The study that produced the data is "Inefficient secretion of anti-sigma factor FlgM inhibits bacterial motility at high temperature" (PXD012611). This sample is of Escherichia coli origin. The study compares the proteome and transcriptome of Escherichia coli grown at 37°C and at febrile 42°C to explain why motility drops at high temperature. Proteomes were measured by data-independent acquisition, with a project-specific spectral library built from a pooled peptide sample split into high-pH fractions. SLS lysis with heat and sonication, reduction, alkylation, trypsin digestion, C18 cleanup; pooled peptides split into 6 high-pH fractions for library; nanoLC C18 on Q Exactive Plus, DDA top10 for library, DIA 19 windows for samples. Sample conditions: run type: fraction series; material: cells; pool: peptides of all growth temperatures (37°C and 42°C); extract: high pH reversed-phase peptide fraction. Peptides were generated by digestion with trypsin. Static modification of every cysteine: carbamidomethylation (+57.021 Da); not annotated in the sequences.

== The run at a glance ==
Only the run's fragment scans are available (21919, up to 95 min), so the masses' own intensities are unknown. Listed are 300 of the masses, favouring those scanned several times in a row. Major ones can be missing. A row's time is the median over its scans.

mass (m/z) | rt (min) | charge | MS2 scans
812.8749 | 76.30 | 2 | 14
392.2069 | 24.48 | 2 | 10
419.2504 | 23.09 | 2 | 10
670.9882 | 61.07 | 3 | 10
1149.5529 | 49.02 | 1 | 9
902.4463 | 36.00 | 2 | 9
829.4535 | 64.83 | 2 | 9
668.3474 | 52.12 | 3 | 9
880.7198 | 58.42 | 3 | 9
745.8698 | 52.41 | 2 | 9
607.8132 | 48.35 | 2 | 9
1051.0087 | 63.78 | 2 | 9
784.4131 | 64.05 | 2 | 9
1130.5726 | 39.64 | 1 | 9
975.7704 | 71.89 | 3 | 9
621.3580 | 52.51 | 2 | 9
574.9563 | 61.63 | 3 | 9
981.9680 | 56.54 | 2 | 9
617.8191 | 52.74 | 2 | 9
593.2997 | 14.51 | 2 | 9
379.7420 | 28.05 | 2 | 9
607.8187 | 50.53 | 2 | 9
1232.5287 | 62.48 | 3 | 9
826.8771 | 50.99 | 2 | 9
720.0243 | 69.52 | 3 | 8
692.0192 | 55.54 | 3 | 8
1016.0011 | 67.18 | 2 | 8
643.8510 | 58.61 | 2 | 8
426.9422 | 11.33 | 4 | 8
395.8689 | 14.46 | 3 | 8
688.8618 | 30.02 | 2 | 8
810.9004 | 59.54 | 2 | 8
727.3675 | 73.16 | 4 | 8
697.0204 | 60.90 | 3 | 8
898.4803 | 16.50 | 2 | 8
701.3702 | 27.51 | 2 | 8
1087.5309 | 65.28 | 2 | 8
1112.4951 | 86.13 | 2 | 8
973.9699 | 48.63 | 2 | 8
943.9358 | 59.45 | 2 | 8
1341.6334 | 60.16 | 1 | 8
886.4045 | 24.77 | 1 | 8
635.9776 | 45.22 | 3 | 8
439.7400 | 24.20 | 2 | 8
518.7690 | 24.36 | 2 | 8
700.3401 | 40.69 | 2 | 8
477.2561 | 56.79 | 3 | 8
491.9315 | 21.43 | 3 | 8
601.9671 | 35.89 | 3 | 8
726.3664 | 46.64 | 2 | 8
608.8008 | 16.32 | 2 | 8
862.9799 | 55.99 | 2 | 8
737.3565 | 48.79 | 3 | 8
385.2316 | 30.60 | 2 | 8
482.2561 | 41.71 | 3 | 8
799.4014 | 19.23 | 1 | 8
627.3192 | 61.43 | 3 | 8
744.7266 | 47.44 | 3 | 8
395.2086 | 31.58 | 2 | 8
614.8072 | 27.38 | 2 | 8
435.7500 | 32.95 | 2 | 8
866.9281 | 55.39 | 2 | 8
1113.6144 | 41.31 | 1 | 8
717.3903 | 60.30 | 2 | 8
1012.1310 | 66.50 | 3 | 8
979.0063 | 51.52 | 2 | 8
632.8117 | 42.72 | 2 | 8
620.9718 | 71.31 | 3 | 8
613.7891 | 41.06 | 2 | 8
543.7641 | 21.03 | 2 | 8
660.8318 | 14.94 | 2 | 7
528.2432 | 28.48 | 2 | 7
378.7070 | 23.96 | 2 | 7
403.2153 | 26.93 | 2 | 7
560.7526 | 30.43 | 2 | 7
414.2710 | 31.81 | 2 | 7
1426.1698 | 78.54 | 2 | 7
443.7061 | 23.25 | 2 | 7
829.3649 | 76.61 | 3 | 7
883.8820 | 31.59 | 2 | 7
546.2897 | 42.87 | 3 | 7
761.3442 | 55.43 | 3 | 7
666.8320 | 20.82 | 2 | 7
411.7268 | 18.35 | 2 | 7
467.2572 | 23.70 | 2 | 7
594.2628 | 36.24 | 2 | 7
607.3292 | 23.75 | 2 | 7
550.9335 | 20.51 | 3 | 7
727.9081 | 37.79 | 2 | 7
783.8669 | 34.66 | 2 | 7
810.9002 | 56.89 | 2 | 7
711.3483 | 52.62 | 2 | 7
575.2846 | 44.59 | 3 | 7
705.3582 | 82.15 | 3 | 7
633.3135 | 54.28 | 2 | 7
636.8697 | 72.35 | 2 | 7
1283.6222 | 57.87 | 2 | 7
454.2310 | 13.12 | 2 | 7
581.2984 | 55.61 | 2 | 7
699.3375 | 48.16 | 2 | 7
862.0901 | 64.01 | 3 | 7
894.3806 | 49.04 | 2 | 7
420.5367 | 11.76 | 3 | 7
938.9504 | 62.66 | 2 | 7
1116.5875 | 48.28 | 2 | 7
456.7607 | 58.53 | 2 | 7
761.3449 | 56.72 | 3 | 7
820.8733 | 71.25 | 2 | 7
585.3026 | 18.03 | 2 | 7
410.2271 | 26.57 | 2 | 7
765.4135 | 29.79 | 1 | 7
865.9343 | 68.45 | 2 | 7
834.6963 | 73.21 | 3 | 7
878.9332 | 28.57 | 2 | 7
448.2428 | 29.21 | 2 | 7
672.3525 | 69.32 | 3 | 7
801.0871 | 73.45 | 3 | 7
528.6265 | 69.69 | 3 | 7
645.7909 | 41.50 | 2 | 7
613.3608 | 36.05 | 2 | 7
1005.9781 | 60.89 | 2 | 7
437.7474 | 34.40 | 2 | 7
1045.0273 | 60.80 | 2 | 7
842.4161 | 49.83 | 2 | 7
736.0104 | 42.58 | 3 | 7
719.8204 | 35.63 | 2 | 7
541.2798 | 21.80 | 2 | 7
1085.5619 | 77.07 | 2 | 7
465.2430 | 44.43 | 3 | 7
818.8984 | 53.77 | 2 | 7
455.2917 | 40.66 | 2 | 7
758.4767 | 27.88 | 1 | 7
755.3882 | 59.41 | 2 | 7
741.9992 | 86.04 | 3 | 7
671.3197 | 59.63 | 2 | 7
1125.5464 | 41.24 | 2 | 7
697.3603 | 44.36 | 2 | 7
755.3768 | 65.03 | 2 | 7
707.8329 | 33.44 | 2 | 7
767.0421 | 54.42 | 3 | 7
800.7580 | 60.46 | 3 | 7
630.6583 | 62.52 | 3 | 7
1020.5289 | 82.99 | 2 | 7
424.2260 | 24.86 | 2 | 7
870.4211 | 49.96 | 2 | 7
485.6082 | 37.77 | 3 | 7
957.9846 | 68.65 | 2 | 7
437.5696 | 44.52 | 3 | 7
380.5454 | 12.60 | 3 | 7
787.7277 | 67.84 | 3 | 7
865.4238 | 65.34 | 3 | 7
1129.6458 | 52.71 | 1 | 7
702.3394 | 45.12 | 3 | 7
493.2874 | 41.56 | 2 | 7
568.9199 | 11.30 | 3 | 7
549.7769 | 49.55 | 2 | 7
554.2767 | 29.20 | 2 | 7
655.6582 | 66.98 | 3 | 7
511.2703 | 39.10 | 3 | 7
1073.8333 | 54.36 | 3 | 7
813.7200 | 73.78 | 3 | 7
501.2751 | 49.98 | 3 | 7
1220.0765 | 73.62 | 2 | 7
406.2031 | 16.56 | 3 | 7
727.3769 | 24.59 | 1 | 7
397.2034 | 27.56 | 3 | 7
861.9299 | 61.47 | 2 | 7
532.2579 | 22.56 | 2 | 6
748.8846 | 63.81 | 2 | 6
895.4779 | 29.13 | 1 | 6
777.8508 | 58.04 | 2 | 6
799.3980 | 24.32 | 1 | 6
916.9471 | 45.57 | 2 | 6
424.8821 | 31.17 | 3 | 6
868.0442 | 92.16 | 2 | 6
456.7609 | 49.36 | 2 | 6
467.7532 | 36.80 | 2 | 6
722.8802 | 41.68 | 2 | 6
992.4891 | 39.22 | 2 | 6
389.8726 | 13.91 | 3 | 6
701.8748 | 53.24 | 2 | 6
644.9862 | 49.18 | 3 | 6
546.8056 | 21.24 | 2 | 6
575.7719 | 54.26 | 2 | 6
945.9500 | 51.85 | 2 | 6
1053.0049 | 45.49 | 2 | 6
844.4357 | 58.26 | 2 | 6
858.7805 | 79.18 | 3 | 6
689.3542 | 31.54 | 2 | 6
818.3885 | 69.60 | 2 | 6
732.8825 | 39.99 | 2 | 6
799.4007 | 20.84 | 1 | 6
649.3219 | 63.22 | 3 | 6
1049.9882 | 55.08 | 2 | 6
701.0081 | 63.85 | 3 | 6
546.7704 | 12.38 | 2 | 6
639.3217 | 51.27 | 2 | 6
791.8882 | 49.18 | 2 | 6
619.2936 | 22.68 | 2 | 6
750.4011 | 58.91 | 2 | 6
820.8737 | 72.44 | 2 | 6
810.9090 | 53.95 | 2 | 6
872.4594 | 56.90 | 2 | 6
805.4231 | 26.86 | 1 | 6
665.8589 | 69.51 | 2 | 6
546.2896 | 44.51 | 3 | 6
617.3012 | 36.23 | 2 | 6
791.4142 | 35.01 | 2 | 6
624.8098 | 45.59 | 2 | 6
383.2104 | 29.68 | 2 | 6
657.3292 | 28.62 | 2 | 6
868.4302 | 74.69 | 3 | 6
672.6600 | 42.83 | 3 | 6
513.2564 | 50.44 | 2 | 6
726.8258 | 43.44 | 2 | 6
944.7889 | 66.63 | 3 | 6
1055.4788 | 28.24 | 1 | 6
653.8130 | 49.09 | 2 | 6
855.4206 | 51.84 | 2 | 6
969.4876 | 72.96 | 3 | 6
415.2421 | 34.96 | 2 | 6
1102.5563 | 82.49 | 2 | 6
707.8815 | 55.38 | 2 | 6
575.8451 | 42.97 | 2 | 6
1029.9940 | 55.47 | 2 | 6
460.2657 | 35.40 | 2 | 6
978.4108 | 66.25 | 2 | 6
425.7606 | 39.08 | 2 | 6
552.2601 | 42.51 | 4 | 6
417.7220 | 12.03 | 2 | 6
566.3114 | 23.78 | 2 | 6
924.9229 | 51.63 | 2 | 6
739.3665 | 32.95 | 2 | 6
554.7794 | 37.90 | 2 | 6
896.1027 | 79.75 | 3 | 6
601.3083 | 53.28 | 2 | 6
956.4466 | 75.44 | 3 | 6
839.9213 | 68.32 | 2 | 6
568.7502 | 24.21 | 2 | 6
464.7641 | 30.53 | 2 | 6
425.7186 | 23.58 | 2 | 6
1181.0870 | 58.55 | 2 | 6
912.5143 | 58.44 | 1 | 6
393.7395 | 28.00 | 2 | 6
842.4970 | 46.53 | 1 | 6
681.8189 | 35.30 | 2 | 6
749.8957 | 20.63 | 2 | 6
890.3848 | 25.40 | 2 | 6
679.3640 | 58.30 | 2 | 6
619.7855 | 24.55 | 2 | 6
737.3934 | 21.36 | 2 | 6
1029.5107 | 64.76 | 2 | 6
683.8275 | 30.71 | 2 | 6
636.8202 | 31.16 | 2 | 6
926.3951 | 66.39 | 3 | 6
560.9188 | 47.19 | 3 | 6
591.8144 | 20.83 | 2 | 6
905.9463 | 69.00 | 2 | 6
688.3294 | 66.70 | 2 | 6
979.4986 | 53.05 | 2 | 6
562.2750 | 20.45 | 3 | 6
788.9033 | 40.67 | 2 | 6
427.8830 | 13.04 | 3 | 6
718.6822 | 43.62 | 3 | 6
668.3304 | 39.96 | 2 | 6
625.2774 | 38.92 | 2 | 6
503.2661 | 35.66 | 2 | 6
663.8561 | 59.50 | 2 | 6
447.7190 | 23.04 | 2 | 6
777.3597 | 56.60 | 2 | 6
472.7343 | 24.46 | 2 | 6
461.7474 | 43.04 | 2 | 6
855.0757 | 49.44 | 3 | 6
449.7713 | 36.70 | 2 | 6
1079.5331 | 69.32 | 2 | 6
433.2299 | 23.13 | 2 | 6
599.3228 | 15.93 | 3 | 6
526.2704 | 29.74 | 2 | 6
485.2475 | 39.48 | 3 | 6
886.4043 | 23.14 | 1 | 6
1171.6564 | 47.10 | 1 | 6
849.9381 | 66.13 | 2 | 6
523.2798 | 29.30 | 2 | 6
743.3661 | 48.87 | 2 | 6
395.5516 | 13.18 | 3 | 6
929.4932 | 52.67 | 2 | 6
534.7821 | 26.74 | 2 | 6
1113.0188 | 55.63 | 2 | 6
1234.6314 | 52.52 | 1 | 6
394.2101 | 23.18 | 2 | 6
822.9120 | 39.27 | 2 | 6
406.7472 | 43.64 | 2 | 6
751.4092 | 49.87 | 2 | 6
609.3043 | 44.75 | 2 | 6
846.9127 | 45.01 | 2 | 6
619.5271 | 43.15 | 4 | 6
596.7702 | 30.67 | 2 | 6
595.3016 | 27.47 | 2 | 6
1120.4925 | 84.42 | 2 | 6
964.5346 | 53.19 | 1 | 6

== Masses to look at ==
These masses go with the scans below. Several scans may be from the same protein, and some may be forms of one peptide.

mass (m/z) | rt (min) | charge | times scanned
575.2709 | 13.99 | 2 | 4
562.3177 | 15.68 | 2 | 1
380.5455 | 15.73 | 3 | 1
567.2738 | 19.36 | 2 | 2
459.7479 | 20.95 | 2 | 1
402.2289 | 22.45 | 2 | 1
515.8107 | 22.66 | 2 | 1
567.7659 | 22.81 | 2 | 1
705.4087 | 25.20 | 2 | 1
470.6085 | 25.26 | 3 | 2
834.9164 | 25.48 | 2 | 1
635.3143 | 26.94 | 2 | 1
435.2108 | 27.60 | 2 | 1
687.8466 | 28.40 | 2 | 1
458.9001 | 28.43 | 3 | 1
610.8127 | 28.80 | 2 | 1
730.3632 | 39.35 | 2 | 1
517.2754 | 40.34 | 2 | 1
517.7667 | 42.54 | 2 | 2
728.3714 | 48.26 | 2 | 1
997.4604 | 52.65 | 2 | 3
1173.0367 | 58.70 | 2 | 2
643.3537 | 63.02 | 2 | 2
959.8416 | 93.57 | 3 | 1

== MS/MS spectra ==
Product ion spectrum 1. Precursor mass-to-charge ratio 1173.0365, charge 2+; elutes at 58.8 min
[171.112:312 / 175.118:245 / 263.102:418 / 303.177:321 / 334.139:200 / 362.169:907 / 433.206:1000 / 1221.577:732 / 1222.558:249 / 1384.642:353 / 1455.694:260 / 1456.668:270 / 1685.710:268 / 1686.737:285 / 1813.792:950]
Assignments: 175.118 [y1 +R], 303.177 [y2 +Q], 1221.577 [y10], 1384.642 [y11 +Y], 1813.792 [y16], 263.102 [b2 +FD], 362.169 [b3 +V], 433.206 [b4 +A], 171.112 [int. VA]
Putative peptide: FDVAVGAN(deam)DAYGQYDENLVQR [0.40]

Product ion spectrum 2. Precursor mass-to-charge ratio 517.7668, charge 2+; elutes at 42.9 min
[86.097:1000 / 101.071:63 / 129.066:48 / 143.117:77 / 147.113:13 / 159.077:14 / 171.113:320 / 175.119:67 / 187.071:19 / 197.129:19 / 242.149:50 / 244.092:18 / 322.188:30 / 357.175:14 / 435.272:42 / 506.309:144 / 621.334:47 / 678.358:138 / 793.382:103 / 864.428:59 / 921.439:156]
Assignments: 175.119 [y1 +R], 322.188 [y2 +F], 435.272 [y3 +L], 506.309 [y4 +A], 621.334 [y5 +N(deam)], 678.358 [y6 +G], 793.382 [y7 +D], 864.428 [y8 +A], 921.439 [y9 +G], 171.113 [b2 +LG], 242.149 [b3 +A], 357.175 [b4 +D], 143.117 [a2], 101.071 [int. GA-CO], 129.066 [int. GA], 159.077 [int. AD-CO], 187.071 [int. AD], 244.092 [int. GAD], 86.097 [imm. L/I]
Putative peptide: LGADGN(deam)ALFR [0.99]

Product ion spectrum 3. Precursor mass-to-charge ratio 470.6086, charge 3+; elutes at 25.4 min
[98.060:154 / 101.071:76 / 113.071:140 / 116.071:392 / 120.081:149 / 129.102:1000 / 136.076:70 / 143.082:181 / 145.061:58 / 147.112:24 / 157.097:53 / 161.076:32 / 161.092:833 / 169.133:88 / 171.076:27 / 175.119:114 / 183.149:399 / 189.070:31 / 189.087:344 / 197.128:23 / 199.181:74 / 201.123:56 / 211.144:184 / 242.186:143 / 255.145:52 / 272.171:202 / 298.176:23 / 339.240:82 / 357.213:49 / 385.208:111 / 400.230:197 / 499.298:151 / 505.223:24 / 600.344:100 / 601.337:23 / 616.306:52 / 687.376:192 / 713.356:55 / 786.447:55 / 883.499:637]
Assignments: 175.119 [y1 +R], 272.171 [y2 +P], 400.230 [y3 +Q], 499.298 [y4 +V], 600.344 [y5 +T], 687.376 [y6 +S], 786.447 [y7 +V], 883.499 [y8 +P], 189.087 [b2 +TS], 255.145 [y2-NH3], 171.076 [b2-H2O], 161.092 [a2], 169.133 [int. PV-CO], 183.149 [int. PL-CO], 197.128 [int. PV], 201.123 [int. TV], 211.144 [int. PL], 242.186 [int. LK], 298.176 [int. SPL], 339.240 [int. PLK], 385.208 [int. PVST], 101.071 [imm. Q]
Putative peptide: TSPLKPVSTVQPR [0.99]

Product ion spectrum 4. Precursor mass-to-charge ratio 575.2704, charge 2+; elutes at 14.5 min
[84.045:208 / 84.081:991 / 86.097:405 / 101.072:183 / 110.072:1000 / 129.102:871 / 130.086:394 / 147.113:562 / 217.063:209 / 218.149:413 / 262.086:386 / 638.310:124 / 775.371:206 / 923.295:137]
Assignments: 147.113 [y1 +K], 218.149 [y2 +A], 638.310 [y5 +EYQ], 775.371 [y6 +H], 262.086 [b2 +M(ox)N], 129.102 [y1-H2O], 130.086 [y1-NH3], 84.045 [imm. E-H2O], 84.081 [imm. K-NH3], 86.097 [imm. L/I], 101.072 [imm. Q], 110.072 [imm. H]
Putative peptide: M(ox)NLHEYQAK [0.99]

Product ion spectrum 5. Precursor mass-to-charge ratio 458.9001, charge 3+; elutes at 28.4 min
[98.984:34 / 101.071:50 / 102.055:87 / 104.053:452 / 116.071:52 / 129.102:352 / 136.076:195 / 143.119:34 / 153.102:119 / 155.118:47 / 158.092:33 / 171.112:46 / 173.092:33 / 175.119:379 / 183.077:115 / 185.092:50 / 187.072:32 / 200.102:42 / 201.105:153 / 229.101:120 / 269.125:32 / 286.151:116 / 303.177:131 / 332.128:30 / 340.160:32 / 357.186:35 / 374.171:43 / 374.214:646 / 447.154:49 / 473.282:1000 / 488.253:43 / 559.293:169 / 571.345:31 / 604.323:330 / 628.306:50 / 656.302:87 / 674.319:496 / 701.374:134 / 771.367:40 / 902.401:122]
Assignments: 175.119 [y1 +R], 303.177 [y2 +Q], 374.214 [y3 +A], 473.282 [y4 +V], 604.323 [y5 +M], 701.374 [y6 +P], 488.253 [b4], 559.293 [b5 +A], 674.319 [b6 +D], 771.367 [b7 +P], 902.401 [b8 +M], 158.092 [y1-NH3], 286.151 [y2-NH3], 357.186 [y3-NH3], 656.302 [b6-H2O], 143.119 [int. VA-CO], 171.112 [int. VA], 187.072 [int. AD], 200.102 [int. AQ], 201.105 [int. PM-CO], 229.101 [int. PM], 332.128 [int. EMA], 447.154 [int. EMAD], 101.071 [imm. Q], 102.055 [imm. E], 104.053 [imm. M]
Putative peptide: KVEMADPMVAQR [0.99]

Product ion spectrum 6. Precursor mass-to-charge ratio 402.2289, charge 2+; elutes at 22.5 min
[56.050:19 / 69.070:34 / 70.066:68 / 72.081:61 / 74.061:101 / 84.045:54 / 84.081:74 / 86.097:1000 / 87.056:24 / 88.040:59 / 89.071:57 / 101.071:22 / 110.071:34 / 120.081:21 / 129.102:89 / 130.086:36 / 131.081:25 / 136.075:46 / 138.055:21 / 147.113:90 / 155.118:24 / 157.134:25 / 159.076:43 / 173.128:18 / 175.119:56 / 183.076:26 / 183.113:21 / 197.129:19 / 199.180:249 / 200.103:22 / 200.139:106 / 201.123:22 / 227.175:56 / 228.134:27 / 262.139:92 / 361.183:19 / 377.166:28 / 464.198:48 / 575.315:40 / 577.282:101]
Assignments: 147.113 [y1 +K], 262.139 [y2 +D], 377.166 [y3 +D], 464.198 [y4 +S], 577.282 [y5 +L], 227.175 [b2 +II], 129.102 [y1-H2O], 130.086 [y1-NH3], 199.180 [a2], 173.128 [int. LS-CO], 183.113 [int. LS-H2O], 201.123 [int. LS], 84.081 [imm. K-NH3], 86.097 [imm. L/I], 88.040 [imm. D]
Putative peptide: IILSDDK [0.99]

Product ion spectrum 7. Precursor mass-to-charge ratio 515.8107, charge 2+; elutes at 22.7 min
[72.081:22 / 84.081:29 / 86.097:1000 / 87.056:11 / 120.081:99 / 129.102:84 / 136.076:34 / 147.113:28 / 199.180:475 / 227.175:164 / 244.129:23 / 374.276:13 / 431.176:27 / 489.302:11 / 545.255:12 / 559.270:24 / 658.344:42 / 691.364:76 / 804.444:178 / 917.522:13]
Relative to scan 6, this peptide measures about 227.16 Da heavier. Shared peaks include that scan's b2 and y1. Moved by the same mass: scan 6's y2 to 489.302 (y4 here), y4 to 691.364 (y6 here), y5 to 804.444 (y7 here).
Assignments: 147.113 [y1 +K], 374.276 [y3 +KV], 489.302 [y4 +D], 691.364 [y6 +SD], 804.444 [y7 +L], 917.522 [y8 +I], 227.175 [b2 +II], 129.102 [y1-H2O], 199.180 [a2], 244.129 [int. DK], 431.176 [int. LSDD], 72.081 [imm. V], 84.081 [imm. K-NH3], 86.097 [imm. L/I]
Putative peptide: IILSDDKVK [0.99]

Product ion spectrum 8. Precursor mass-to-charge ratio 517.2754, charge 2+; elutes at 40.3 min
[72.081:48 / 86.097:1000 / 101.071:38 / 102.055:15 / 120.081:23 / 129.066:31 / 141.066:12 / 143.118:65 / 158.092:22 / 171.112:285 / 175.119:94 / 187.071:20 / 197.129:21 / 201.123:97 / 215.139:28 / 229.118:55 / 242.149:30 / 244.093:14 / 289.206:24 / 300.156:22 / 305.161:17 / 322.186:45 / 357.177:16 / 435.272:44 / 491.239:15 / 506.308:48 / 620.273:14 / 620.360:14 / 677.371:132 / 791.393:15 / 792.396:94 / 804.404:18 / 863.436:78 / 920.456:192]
Relative to scan 2, the neutral mass is about 0.98 Da lighter. The peaks in common include that scan's b2, b3, b4, y1, y2, y3 and y4. Moved by the same mass: scan 2's y6 to 677.371, y7 to 792.396, y8 to 863.436, y9 to 920.456.
Assignments: 175.119 [y1 +R], 322.186 [y2 +F], 435.272 [y3 +L], 506.308 [y4 +A], 677.371 [y6 +GN], 792.396 [y7 +D], 863.436 [y8 +A], 920.456 [y9 +G], 171.112 [b2 +LG], 242.149 [b3 +A], 357.177 [b4 +D], 158.092 [y1-NH3], 305.161 [y2-NH3], 143.118 [a2], 101.071 [int. GA-CO], 129.066 [int. GA], 187.071 [int. AD], 244.093 [int. GAD], 86.097 [imm. L/I], 120.081 [imm. F]
Putative peptide: LGADGNALFR [0.99]

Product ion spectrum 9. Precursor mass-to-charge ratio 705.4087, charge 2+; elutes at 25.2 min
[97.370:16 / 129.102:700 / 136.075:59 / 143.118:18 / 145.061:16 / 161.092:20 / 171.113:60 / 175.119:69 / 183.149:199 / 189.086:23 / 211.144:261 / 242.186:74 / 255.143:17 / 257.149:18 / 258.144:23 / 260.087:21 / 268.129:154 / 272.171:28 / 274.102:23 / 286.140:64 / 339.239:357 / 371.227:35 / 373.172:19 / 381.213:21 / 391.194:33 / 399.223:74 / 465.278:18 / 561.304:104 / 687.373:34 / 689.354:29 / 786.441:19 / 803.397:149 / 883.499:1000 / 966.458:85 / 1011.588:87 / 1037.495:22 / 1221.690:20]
The same neutral mass as scan 3, at another charge and at about the same time. Shared peaks include scan 3's b2, y1, y2, y6, y7 and y8.
Assignments: 175.119 [y1 +R], 272.171 [y2 +P], 687.373 [y6], 786.441 [y7 +V], 883.499 [y8 +P], 1011.588 [y9 +K], 189.086 [b2 +TS], 286.140 [b3 +P], 399.223 [b4 +L], 255.143 [y2-NH3], 268.129 [b3-H2O], 381.213 [b4-H2O], 561.304 [b11-NH3++], 161.092 [a2], 258.144 [a3], 371.227 [a4], 183.149 [int. PL-CO], 211.144 [int. PL], 242.186 [int. LK], 339.239 [int. PLK]
Putative peptide: TSPLKPVSTVQPR [0.99]
Another precursor seems to contribute: IGSDAYNQGLSER, 2+, precursor 705.33. Ions: 171.113 [b2], 373.172 [b4], 391.194 [y3], 689.354 [y6], 803.397 [y7], 966.458 [y8], 1037.495 [y9]

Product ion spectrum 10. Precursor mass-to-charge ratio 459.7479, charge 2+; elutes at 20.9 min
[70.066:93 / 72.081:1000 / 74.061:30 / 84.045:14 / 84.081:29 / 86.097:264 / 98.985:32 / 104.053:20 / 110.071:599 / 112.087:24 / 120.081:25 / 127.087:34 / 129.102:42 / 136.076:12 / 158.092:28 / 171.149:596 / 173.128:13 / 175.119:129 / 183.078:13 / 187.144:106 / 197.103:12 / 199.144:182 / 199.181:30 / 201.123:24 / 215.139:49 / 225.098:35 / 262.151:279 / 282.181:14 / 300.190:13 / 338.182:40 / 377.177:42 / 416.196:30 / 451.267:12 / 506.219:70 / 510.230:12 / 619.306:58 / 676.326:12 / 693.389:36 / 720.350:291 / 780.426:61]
Assignments: 175.119 [y1 +R], 262.151 [y2 +S], 377.177 [y3 +D], 506.219 [y4 +E], 619.306 [y5 +L], 720.350 [y6 +T], 199.144 [b2 +VV], 300.190 [b3 +T], 158.092 [y1-NH3], 282.181 [b3-H2O], 171.149 [a2], 173.128 [int. VT-CO], 187.144 [int. TL-CO], 201.123 [int. VT], 215.139 [int. TL], 72.081 [imm. V], 74.061 [imm. T], 84.045 [imm. E-H2O], 86.097 [imm. L/I], 112.087 [imm. R-NH3]
Putative peptide: VVTLEDSR [0.99]
Another precursor seems to contribute: HSIEYLR, 2+, precursor 459.25. Ions: 225.098 [b2], 338.182 [b3], 451.267 [y3], 693.389 [y5], 780.426 [y6]

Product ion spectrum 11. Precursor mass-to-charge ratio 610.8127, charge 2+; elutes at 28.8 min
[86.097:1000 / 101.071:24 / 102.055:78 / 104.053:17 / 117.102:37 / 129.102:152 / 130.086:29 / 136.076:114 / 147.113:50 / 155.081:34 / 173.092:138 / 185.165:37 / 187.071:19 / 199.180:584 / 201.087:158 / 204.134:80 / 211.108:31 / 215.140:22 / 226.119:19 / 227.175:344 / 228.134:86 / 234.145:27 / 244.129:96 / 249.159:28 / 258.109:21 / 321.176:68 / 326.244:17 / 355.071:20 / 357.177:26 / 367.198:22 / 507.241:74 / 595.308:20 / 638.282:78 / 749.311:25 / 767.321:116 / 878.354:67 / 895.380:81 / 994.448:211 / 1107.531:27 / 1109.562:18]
Assignments: 147.113 [y1 +K], 234.145 [y2 +S], 321.176 [y3 +S], 507.241 [y5 +GE], 638.282 [y6 +M], 767.321 [y7 +E], 895.380 [y8 +Q], 994.448 [y9 +V], 1107.531 [y10 +I], 227.175 [b2 +II], 326.244 [b3 +V], 129.102 [y1-H2O], 130.086 [y1-NH3], 749.311 [y7-H2O], 878.354 [y8-NH3], 199.180 [a2], 187.071 [int. GE], 228.134 [int. VQ], 258.109 [int. QE], 357.177 [int. VQE], 86.097 [imm. L/I], 101.071 [imm. Q], 102.055 [imm. E], 104.053 [imm. M]
Putative peptide: IIVQEMGESSK [0.99]

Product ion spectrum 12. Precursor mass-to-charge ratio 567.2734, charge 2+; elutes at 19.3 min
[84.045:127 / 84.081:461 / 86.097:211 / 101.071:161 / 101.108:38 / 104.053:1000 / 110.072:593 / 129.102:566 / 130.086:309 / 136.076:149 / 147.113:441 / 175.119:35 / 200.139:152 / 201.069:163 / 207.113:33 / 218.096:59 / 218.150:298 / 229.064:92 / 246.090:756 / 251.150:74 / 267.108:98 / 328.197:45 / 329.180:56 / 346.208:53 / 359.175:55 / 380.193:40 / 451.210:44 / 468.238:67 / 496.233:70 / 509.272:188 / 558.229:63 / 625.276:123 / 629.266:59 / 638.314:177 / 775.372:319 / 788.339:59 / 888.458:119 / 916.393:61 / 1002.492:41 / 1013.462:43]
Against scan 4, the neutral mass is about 15.99 Da lighter. Recurring here: that scan's y1, y2, y5 and y6. Shifted by that mass: that scan's b2 to 246.090.
Assignments: 147.113 [y1 +K], 218.150 [y2 +A], 346.208 [y3 +Q], 509.272 [y4 +Y], 638.314 [y5 +E], 775.372 [y6 +H], 888.458 [y7 +L], 1002.492 [y8 +N], 246.090 [b2 +MN], 359.175 [b3 +L], 496.233 [b4 +H], 625.276 [b5 +E], 788.339 [b6 +Y], 916.393 [b7 +Q], 129.102 [y1-H2O], 130.086 [y1-NH3], 200.139 [y2-H2O], 328.197 [y3-H2O], 329.180 [y3-NH3], 229.064 [b2-NH3], 218.096 [a2], 468.238 [a4], 251.150 [int. LH], 267.108 [int. HE], 380.193 [int. LHE], 558.229 [int. HEYQ], 84.045 [imm. E-H2O], 84.081 [imm. K-NH3], 86.097 [imm. L/I], 101.071 [imm. Q], 101.108 [imm. K], 104.053 [imm. M], 110.072 [imm. H], 136.076 [imm. Y]
Putative peptide: MNLHEYQAK [0.99]

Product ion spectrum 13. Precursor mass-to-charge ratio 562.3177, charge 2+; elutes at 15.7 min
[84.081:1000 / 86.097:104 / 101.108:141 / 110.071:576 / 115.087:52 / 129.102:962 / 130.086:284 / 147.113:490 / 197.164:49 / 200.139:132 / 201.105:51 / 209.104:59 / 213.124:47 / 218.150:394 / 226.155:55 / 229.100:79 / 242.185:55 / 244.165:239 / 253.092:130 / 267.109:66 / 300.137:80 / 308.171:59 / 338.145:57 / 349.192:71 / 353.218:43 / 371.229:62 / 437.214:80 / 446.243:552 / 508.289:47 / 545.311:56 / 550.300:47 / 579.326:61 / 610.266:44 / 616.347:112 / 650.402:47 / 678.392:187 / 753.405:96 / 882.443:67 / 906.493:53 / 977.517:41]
Assignments: 147.113 [y1 +K], 218.150 [y2 +A], 349.192 [y3 +M], 446.243 [y4 +P], 545.311 [y5 +V], 616.347 [y6 +A], 753.405 [y7 +H], 882.443 [y8 +E], 242.185 [b2 +KL], 371.229 [b3 +E], 508.289 [b4 +H], 579.326 [b5 +A], 678.392 [b6 +V], 906.493 [b8 +PM], 977.517 [b9 +A], 129.102 [y1-H2O], 130.086 [y1-NH3], 200.139 [y2-H2O], 353.218 [b3-H2O], 101.108 [a1], 650.402 [a6], 201.105 [int. PM-CO], 209.104 [int. HA], 229.100 [int. PM], 267.109 [int. EH], 300.137 [int. PMA], 308.171 [int. HAV], 338.145 [int. EHA], 437.214 [int. EHAV], 84.081 [imm. K-NH3], 86.097 [imm. L/I], 110.071 [imm. H]
Putative peptide: KLEHAVPMAK [0.99]

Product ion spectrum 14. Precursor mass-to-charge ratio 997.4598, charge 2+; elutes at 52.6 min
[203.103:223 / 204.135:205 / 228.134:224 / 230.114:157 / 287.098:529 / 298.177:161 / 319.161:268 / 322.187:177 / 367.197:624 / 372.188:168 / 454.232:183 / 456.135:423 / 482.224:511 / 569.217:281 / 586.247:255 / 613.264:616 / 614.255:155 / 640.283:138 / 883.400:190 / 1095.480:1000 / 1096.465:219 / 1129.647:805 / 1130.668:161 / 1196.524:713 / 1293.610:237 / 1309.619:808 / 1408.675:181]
Assignments: 204.135 [y2 +GK], 319.161 [y3 +N(deam)], 482.224 [y4 +Y], 613.264 [y5 +M], 883.400 [y8 +GNV], 1095.480 [y10 +PD], 1196.524 [y11 +T], 1309.619 [y12 +I], 1408.675 [y13 +V], 586.247 [b6], 456.135 [b5-NH3], 569.217 [b6-NH3], 228.134 [int. NL], 287.098 [int. N(deam)GN]
Putative peptide: GEN(deam)GNLVITPDGNVMYN(deam)GK [0.90]

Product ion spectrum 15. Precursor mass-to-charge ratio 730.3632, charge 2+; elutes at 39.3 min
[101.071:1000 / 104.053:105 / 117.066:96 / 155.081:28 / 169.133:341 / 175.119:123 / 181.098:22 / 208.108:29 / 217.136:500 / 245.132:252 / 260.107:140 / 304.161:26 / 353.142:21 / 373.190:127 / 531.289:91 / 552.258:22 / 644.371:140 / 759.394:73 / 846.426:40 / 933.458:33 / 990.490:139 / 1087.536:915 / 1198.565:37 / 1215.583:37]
Assignments: 175.119 [y1 +R], 304.161 [y2 +E], 531.289 [y4 +NL], 644.371 [y5 +I], 759.394 [y6 +D], 846.426 [y7 +S], 933.458 [y8 +S], 990.490 [y9 +G], 1087.536 [y10 +P], 1215.583 [y11 +Q], 245.132 [b2 +LM], 373.190 [b3 +Q], 1198.565 [y11-NH3], 217.136 [a2], 155.081 [int. PG], 260.107 [int. MQ], 101.071 [imm. Q], 104.053 [imm. M]
Putative peptide: LMQPGSSDINLER [0.99]

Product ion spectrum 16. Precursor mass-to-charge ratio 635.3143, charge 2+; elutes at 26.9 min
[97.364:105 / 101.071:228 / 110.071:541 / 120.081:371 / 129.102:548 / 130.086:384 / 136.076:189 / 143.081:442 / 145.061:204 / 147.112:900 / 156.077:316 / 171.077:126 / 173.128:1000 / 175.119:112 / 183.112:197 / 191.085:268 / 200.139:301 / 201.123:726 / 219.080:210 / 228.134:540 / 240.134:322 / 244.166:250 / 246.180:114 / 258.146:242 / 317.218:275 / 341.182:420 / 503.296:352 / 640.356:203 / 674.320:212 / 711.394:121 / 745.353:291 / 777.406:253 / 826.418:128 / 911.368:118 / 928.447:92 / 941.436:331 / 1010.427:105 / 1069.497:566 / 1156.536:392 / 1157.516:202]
Assignments: 147.112 [y1 +K], 246.180 [y2 +V], 317.218 [y3 +A], 503.296 [y4 +W], 640.356 [y5 +H], 711.394 [y6 +A], 826.418 [y7 +D], 941.436 [y8 +D], 1069.497 [y10 +GA], 1156.536 [y11 +S], 201.123 [b2 +IS], 258.146 [b3 +G], 129.102 [y1-H2O], 130.086 [y1-NH3], 183.112 [b2-H2O], 240.134 [b3-H2O], 173.128 [a2], 145.061 [int. SG], 110.071 [imm. H]
Putative peptide: ISGADDAHWAVK [0.99]

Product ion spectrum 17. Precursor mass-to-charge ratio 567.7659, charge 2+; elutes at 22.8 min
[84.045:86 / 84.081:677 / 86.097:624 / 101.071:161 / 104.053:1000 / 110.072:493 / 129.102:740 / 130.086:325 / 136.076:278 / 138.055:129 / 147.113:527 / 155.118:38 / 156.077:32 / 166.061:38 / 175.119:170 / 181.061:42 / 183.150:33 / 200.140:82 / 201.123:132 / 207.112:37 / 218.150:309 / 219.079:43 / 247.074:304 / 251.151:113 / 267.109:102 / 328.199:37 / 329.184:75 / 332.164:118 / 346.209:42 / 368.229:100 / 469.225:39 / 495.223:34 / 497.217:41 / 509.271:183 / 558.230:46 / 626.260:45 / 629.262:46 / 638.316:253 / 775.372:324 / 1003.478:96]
Relative to scan 12, this peptide measures about 0.98 Da heavier. Recurring here: scan 12's y1, y2, y3, y4, y5 and y6. Shifted by that mass: that scan's b2 to 247.074, b4 to 497.217, b5 to 626.260, y8 to 1003.478.
Assignments: 147.113 [y1 +K], 218.150 [y2 +A], 346.209 [y3 +Q], 509.271 [y4 +Y], 638.316 [y5 +E], 775.372 [y6 +H], 1003.478 [y8 +N(deam)L], 247.074 [b2 +MN(deam)], 497.217 [b4 +LH], 626.260 [b5 +E], 129.102 [y1-H2O], 130.086 [y1-NH3], 200.140 [y2-H2O], 201.123 [y2-NH3], 328.199 [y3-H2O], 329.184 [y3-NH3], 219.079 [a2], 332.164 [a3], 469.225 [a4], 251.151 [int. LH], 267.109 [int. HE], 495.223 [int. N(deam)LHE], 558.230 [int. HEYQ], 84.045 [imm. E-H2O], 84.081 [imm. K-NH3], 86.097 [imm. L/I], 101.071 [imm. Q], 104.053 [imm. M], 110.072 [imm. H], 136.076 [imm. Y]
Putative peptide: MN(deam)LHEYQAK [0.99]

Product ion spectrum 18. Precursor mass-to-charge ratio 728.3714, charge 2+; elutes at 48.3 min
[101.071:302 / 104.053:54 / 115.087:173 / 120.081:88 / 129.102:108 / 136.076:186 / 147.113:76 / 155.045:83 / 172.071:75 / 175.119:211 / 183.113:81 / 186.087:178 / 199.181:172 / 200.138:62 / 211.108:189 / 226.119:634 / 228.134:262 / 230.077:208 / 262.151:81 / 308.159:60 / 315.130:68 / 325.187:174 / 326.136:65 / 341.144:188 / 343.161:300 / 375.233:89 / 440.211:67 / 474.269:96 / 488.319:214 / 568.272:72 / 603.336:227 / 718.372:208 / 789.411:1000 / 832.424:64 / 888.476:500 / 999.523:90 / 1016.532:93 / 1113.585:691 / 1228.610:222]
Assignments: 175.119 [y1 +R], 262.151 [y2 +S], 375.233 [y3 +L], 488.319 [y4 +I], 603.336 [y5 +D], 718.372 [y6 +D], 789.411 [y7 +A], 888.476 [y8 +V], 1016.532 [y9 +Q], 1113.585 [y10 +P], 1228.610 [y11 +D], 228.134 [b2 +IN], 343.161 [b3 +D], 440.211 [b4 +P], 568.272 [b5 +Q], 999.523 [y9-NH3], 211.108 [b2-NH3], 326.136 [b3-NH3], 200.138 [a2], 226.119 [int. PQ], 230.077 [int. ND], 325.187 [int. PQV], 341.144 [int. DPQ], 101.071 [imm. Q]
Putative peptide: INDPQVADDILSR [0.90]

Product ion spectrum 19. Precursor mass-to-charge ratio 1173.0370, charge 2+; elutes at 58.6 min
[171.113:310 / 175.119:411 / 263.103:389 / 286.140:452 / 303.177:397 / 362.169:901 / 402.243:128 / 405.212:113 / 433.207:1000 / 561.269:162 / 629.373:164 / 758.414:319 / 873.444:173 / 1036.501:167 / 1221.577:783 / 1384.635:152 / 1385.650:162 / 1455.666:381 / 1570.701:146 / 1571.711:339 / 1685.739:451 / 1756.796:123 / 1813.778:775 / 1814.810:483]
Assignments: 175.119 [y1 +R], 303.177 [y2 +Q], 402.243 [y3 +V], 629.373 [y5 +NL], 758.414 [y6 +E], 873.444 [y7 +D], 1036.501 [y8 +Y], 1221.577 [y10 +GQ], 1384.635 [y11 +Y], 1455.666 [y12 +A], 1570.701 [y13 +D], 1685.739 [y14 +N(deam)], 1756.796 [y15 +A], 1813.778 [y16 +G], 263.103 [b2 +FD], 362.169 [b3 +V], 433.207 [b4 +A], 405.212 [a4], 171.113 [int. VA], 286.140 [int. DVA], 1385.650 [y11 isotope]
Putative peptide: FDVAVGAN(deam)DAYGQYDENLVQR [0.98]

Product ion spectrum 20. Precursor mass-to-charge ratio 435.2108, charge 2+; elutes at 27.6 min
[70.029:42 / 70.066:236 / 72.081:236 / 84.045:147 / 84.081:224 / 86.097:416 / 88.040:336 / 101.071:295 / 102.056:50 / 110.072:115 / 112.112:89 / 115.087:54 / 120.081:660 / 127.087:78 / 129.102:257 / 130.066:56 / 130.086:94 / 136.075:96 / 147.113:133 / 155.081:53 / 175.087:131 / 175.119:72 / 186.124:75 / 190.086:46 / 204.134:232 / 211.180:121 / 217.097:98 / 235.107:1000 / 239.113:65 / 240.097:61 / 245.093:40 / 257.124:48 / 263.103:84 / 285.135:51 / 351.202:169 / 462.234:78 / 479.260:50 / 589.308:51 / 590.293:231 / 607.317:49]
Assignments: 147.113 [y1 +K], 204.134 [y2 +G], 351.202 [y3 +F], 479.260 [y4 +Q], 607.317 [y5 +Q], 263.103 [b2 +DF], 129.102 [y1-H2O], 130.086 [y1-NH3], 186.124 [y2-H2O], 462.234 [y4-NH3], 590.293 [y5-NH3], 245.093 [b2-H2O], 88.040 [a1], 235.107 [a2], 257.124 [int. QQ], 84.045 [imm. Q-NH3], 84.081 [imm. K-NH3], 101.071 [imm. Q], 120.081 [imm. F]
Putative peptide: DFQQFGK [0.99]

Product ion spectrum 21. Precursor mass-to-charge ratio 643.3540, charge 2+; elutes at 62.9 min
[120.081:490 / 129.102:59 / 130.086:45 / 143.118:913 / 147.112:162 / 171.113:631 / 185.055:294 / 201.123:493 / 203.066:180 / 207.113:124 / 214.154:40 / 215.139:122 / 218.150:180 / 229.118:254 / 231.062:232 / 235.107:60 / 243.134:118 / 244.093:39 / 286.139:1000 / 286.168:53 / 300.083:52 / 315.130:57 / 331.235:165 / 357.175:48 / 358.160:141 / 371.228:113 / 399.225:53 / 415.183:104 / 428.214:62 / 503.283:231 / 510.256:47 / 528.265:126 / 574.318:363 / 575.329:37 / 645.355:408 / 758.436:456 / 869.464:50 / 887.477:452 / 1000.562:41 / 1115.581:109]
Assignments: 147.112 [y1 +K], 218.150 [y2 +A], 331.235 [y3 +L], 503.283 [y5 +GD], 574.318 [y6 +A], 645.355 [y7 +A], 758.436 [y8 +L], 887.477 [y9 +E], 1000.562 [y10 +I], 1115.581 [y11 +D], 171.113 [b2 +GL], 286.139 [b3 +D], 399.225 [b4 +I], 528.265 [b5 +E], 129.102 [y1-H2O], 130.086 [y1-NH3], 201.123 [y2-NH3], 869.464 [y9-H2O], 510.256 [b5-H2O], 143.118 [a2], 371.228 [a4], 215.139 [int. IE-CO], 229.118 [int. LD], 243.134 [int. IE], 244.093 [int. AGD], 315.130 [int. AAGD], 357.175 [int. AGDL], 358.160 [int. DIE]
Putative peptide: GLDIELAAGDLAK [0.99]

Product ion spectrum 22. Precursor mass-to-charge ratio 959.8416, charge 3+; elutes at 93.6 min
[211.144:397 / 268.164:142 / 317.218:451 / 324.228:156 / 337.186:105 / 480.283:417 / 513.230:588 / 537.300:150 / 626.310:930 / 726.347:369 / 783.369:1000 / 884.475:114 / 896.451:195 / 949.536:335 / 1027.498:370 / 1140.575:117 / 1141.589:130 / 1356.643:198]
Assignments: 317.218 [y3 +GLK], 480.283 [y4 +Y], 726.347 [y6 +MD], 783.369 [y7 +G], 896.451 [y8 +L], 1027.498 [y9 +M], 1140.575 [y10 +L], 1356.643 [y12 +SE], 513.230 [b6-H2O], 626.310 [b7-H2O], 949.536 [b10-H2O], 211.144 [int. IP], 268.164 [int. IPG], 324.228 [int. IPL]
Putative peptide: AATEGTIPLIPGISTVSELMLGMDYGLK [0.90]

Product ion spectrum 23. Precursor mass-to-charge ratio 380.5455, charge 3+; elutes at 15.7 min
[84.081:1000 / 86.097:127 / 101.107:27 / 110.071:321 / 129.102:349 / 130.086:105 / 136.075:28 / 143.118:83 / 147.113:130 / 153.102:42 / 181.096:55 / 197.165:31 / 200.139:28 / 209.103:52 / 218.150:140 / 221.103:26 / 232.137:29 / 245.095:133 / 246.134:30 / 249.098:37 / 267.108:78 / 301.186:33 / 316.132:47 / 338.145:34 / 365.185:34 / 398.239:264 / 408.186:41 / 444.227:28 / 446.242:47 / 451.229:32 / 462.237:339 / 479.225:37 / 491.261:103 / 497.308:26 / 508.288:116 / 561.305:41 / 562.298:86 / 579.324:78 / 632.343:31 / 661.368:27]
Against scan 13, the neutral mass is about 15.99 Da heavier. The peaks in common include that scan's b4, b5, y1 and y2. Shifted by that mass: scan 13's y3 to 365.185, y4 to 462.237, y5 to 561.305, y6 to 632.343.
Assignments: 147.113 [y1 +K], 218.150 [y2 +A], 365.185 [y3 +M(ox)], 462.237 [y4 +P], 561.305 [y5 +V], 632.343 [y6 +A], 508.288 [b4], 579.324 [b5 +A], 129.102 [y1-H2O], 130.086 [y1-NH3], 200.139 [y2-H2O], 301.186 [y3-CH4SO], 398.239 [y4-CH4SO], 444.227 [y4-H2O], 497.308 [y5-CH4SO], 491.261 [b4-NH3], 246.134 [b4-NH3++], 562.298 [b5-NH3], 661.368 [b6-NH3], 101.107 [a1], 209.103 [int. HA], 245.095 [int. PM(ox)], 249.098 [int. EH-H2O], 267.108 [int. EH], 316.132 [int. PM(ox)A], 338.145 [int. EHA], 451.229 [int. LEHA], 84.081 [imm. K-NH3], 86.097 [imm. L/I], 110.071 [imm. H]
Putative peptide: KLEHAVPM(ox)AK [0.99]

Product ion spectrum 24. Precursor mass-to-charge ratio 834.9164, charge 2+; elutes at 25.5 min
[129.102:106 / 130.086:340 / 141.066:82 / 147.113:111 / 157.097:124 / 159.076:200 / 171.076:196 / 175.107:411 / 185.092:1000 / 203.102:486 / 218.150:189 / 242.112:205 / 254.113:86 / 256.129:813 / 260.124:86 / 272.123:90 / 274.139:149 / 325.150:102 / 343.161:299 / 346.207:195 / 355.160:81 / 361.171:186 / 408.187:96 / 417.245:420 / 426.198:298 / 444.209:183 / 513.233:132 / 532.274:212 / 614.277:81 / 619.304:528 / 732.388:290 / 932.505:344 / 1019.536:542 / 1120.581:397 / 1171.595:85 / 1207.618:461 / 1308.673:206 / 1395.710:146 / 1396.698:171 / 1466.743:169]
Assignments: 147.113 [y1 +K], 218.150 [y2 +A], 346.207 [y3 +Q], 417.245 [y4 +A], 532.274 [y5 +D], 619.304 [y6 +S], 732.388 [y7 +L], 932.505 [y9 +VT], 1019.536 [y10 +S], 1120.581 [y11 +T], 1207.618 [y12 +S], 1308.673 [y13 +T], 1466.743 [y15 +AS], 203.102 [b2 +TT], 274.139 [b3 +A], 361.171 [b4 +S], 129.102 [y1-H2O], 130.086 [y1-NH3], 185.092 [b2-H2O], 256.129 [b3-H2O], 343.161 [b4-H2O], 444.209 [b5-H2O], 175.107 [a2], 141.066 [int. AS-H2O], 159.076 [int. AS], 242.112 [int. TAS-H2O], 260.124 [int. TAS]
Putative peptide: TTASTSTSVTLSDAQAK [0.99]

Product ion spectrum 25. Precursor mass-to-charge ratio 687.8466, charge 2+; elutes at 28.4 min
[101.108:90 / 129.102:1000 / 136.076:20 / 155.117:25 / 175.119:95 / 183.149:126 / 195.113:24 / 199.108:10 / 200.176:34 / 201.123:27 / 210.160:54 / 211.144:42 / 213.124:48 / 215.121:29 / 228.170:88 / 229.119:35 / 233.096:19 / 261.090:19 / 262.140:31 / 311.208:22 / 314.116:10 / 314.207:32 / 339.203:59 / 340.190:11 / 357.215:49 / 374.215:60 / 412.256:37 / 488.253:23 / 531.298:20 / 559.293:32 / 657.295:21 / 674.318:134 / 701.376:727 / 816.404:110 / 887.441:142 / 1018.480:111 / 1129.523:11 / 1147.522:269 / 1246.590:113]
The same neutral mass as scan 5, in a different charge state and at about the same time. Shared peaks include that scan's b4, b5, b6, y1, y3 and y6.
Assignments: 175.119 [y1 +R], 374.215 [y3 +AQ], 701.376 [y6 +PMV], 816.404 [y7 +D], 887.441 [y8 +A], 1018.480 [y9 +M], 1147.522 [y10 +E], 1246.590 [y11 +V], 228.170 [b2 +KV], 357.215 [b3 +E], 488.253 [b4 +M], 559.293 [b5 +A], 674.318 [b6 +D], 1129.523 [y10-H2O], 210.160 [b2-H2O], 211.144 [b2-NH3], 339.203 [b3-H2O], 340.190 [b3-NH3], 657.295 [b6-NH3], 101.108 [a1], 200.176 [a2], 531.298 [a5], 201.123 [int. VE-CO], 229.119 [int. VE], 233.096 [int. EM-CO], 261.090 [int. EM]
Putative peptide: KVEMADPMVAQR [0.99]

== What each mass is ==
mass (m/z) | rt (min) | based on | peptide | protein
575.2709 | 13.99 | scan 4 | M(ox)NLHEYQAK | sucC
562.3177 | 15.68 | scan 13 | KLEHAVPMAK | eda
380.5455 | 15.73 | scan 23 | KLEHAVPM(ox)AK | eda
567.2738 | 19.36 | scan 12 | MNLHEYQAK | sucC
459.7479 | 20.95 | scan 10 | VVTLEDSR | yggN
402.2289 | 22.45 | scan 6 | IILSDDK | sucC
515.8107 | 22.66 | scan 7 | IILSDDKVK | sucC
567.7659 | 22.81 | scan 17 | MN(deam)LHEYQAK | sucC
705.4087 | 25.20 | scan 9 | TSPLKPVSTVQPR | flgM
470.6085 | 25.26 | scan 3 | TSPLKPVSTVQPR | flgM
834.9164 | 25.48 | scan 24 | TTASTSTSVTLSDAQAK | flgM
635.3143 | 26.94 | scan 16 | ISGADDAHWAVK | rsxG
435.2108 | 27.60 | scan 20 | DFQQFGK | yggN
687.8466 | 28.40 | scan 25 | KVEMADPMVAQR | ybaK
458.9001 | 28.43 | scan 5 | KVEMADPMVAQR | ybaK
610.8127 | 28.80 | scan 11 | IIVQEMGESSK | yggN
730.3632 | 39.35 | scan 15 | LMQPGSSDINLER | flgM
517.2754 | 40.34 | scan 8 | LGADGNALFR | sucC
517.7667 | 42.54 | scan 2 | LGADGN(deam)ALFR | sucC
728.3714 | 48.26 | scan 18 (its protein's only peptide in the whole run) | INDPQVADDILSR | fadH (rests on one peptide)
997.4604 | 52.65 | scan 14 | GEN(deam)GNLVITPDGNVMYN(deam)GK | yggN
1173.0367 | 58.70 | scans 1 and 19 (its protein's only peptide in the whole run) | FDVAVGAN(deam)DAYGQYDENLVQR | slyD (rests on one peptide)
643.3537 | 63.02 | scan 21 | GLDIELAAGDLAK | ybaK
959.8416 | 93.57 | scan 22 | AATEGTIPLIPGISTVSELMLGMDYGLK | eda

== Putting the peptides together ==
- Scans 2, 4, 6, 7, 8, 12 and 17: 4 peptides of Succinate--CoA ligase [ADP-forming] subunit beta (sucC, P0A838). These scans cover residues 1-9, 216-225 and 304-312 of its 388 residues.
- Scans 3, 9, 15 and 24: 3 peptides of Negative regulator of flagellin synthesis (flgM, P0AEM4). These scans cover residues 6-18 and 33-62 of its 97 residues.
- Scans 5, 21 and 25: 2 peptides of Cys-tRNA(Pro)/Cys-tRNA(Cys) deacylase YbaK (ybaK, P0AAR3). These scans cover residues 83-94 and 134-146 of its 159 residues.
- Scans 10, 11, 14 and 20: 4 peptides of Uncharacterized protein YggN (yggN, P0ADT1). These scans cover residues 43-61, 105-115, 212-218 and 224-231 of its 239 residues.
- Scans 13, 22 and 23: 2 peptides of KHG/KDPG aldolase (eda, P0A957). These scans cover residues 25-34 and 103-130 of its 213 residues.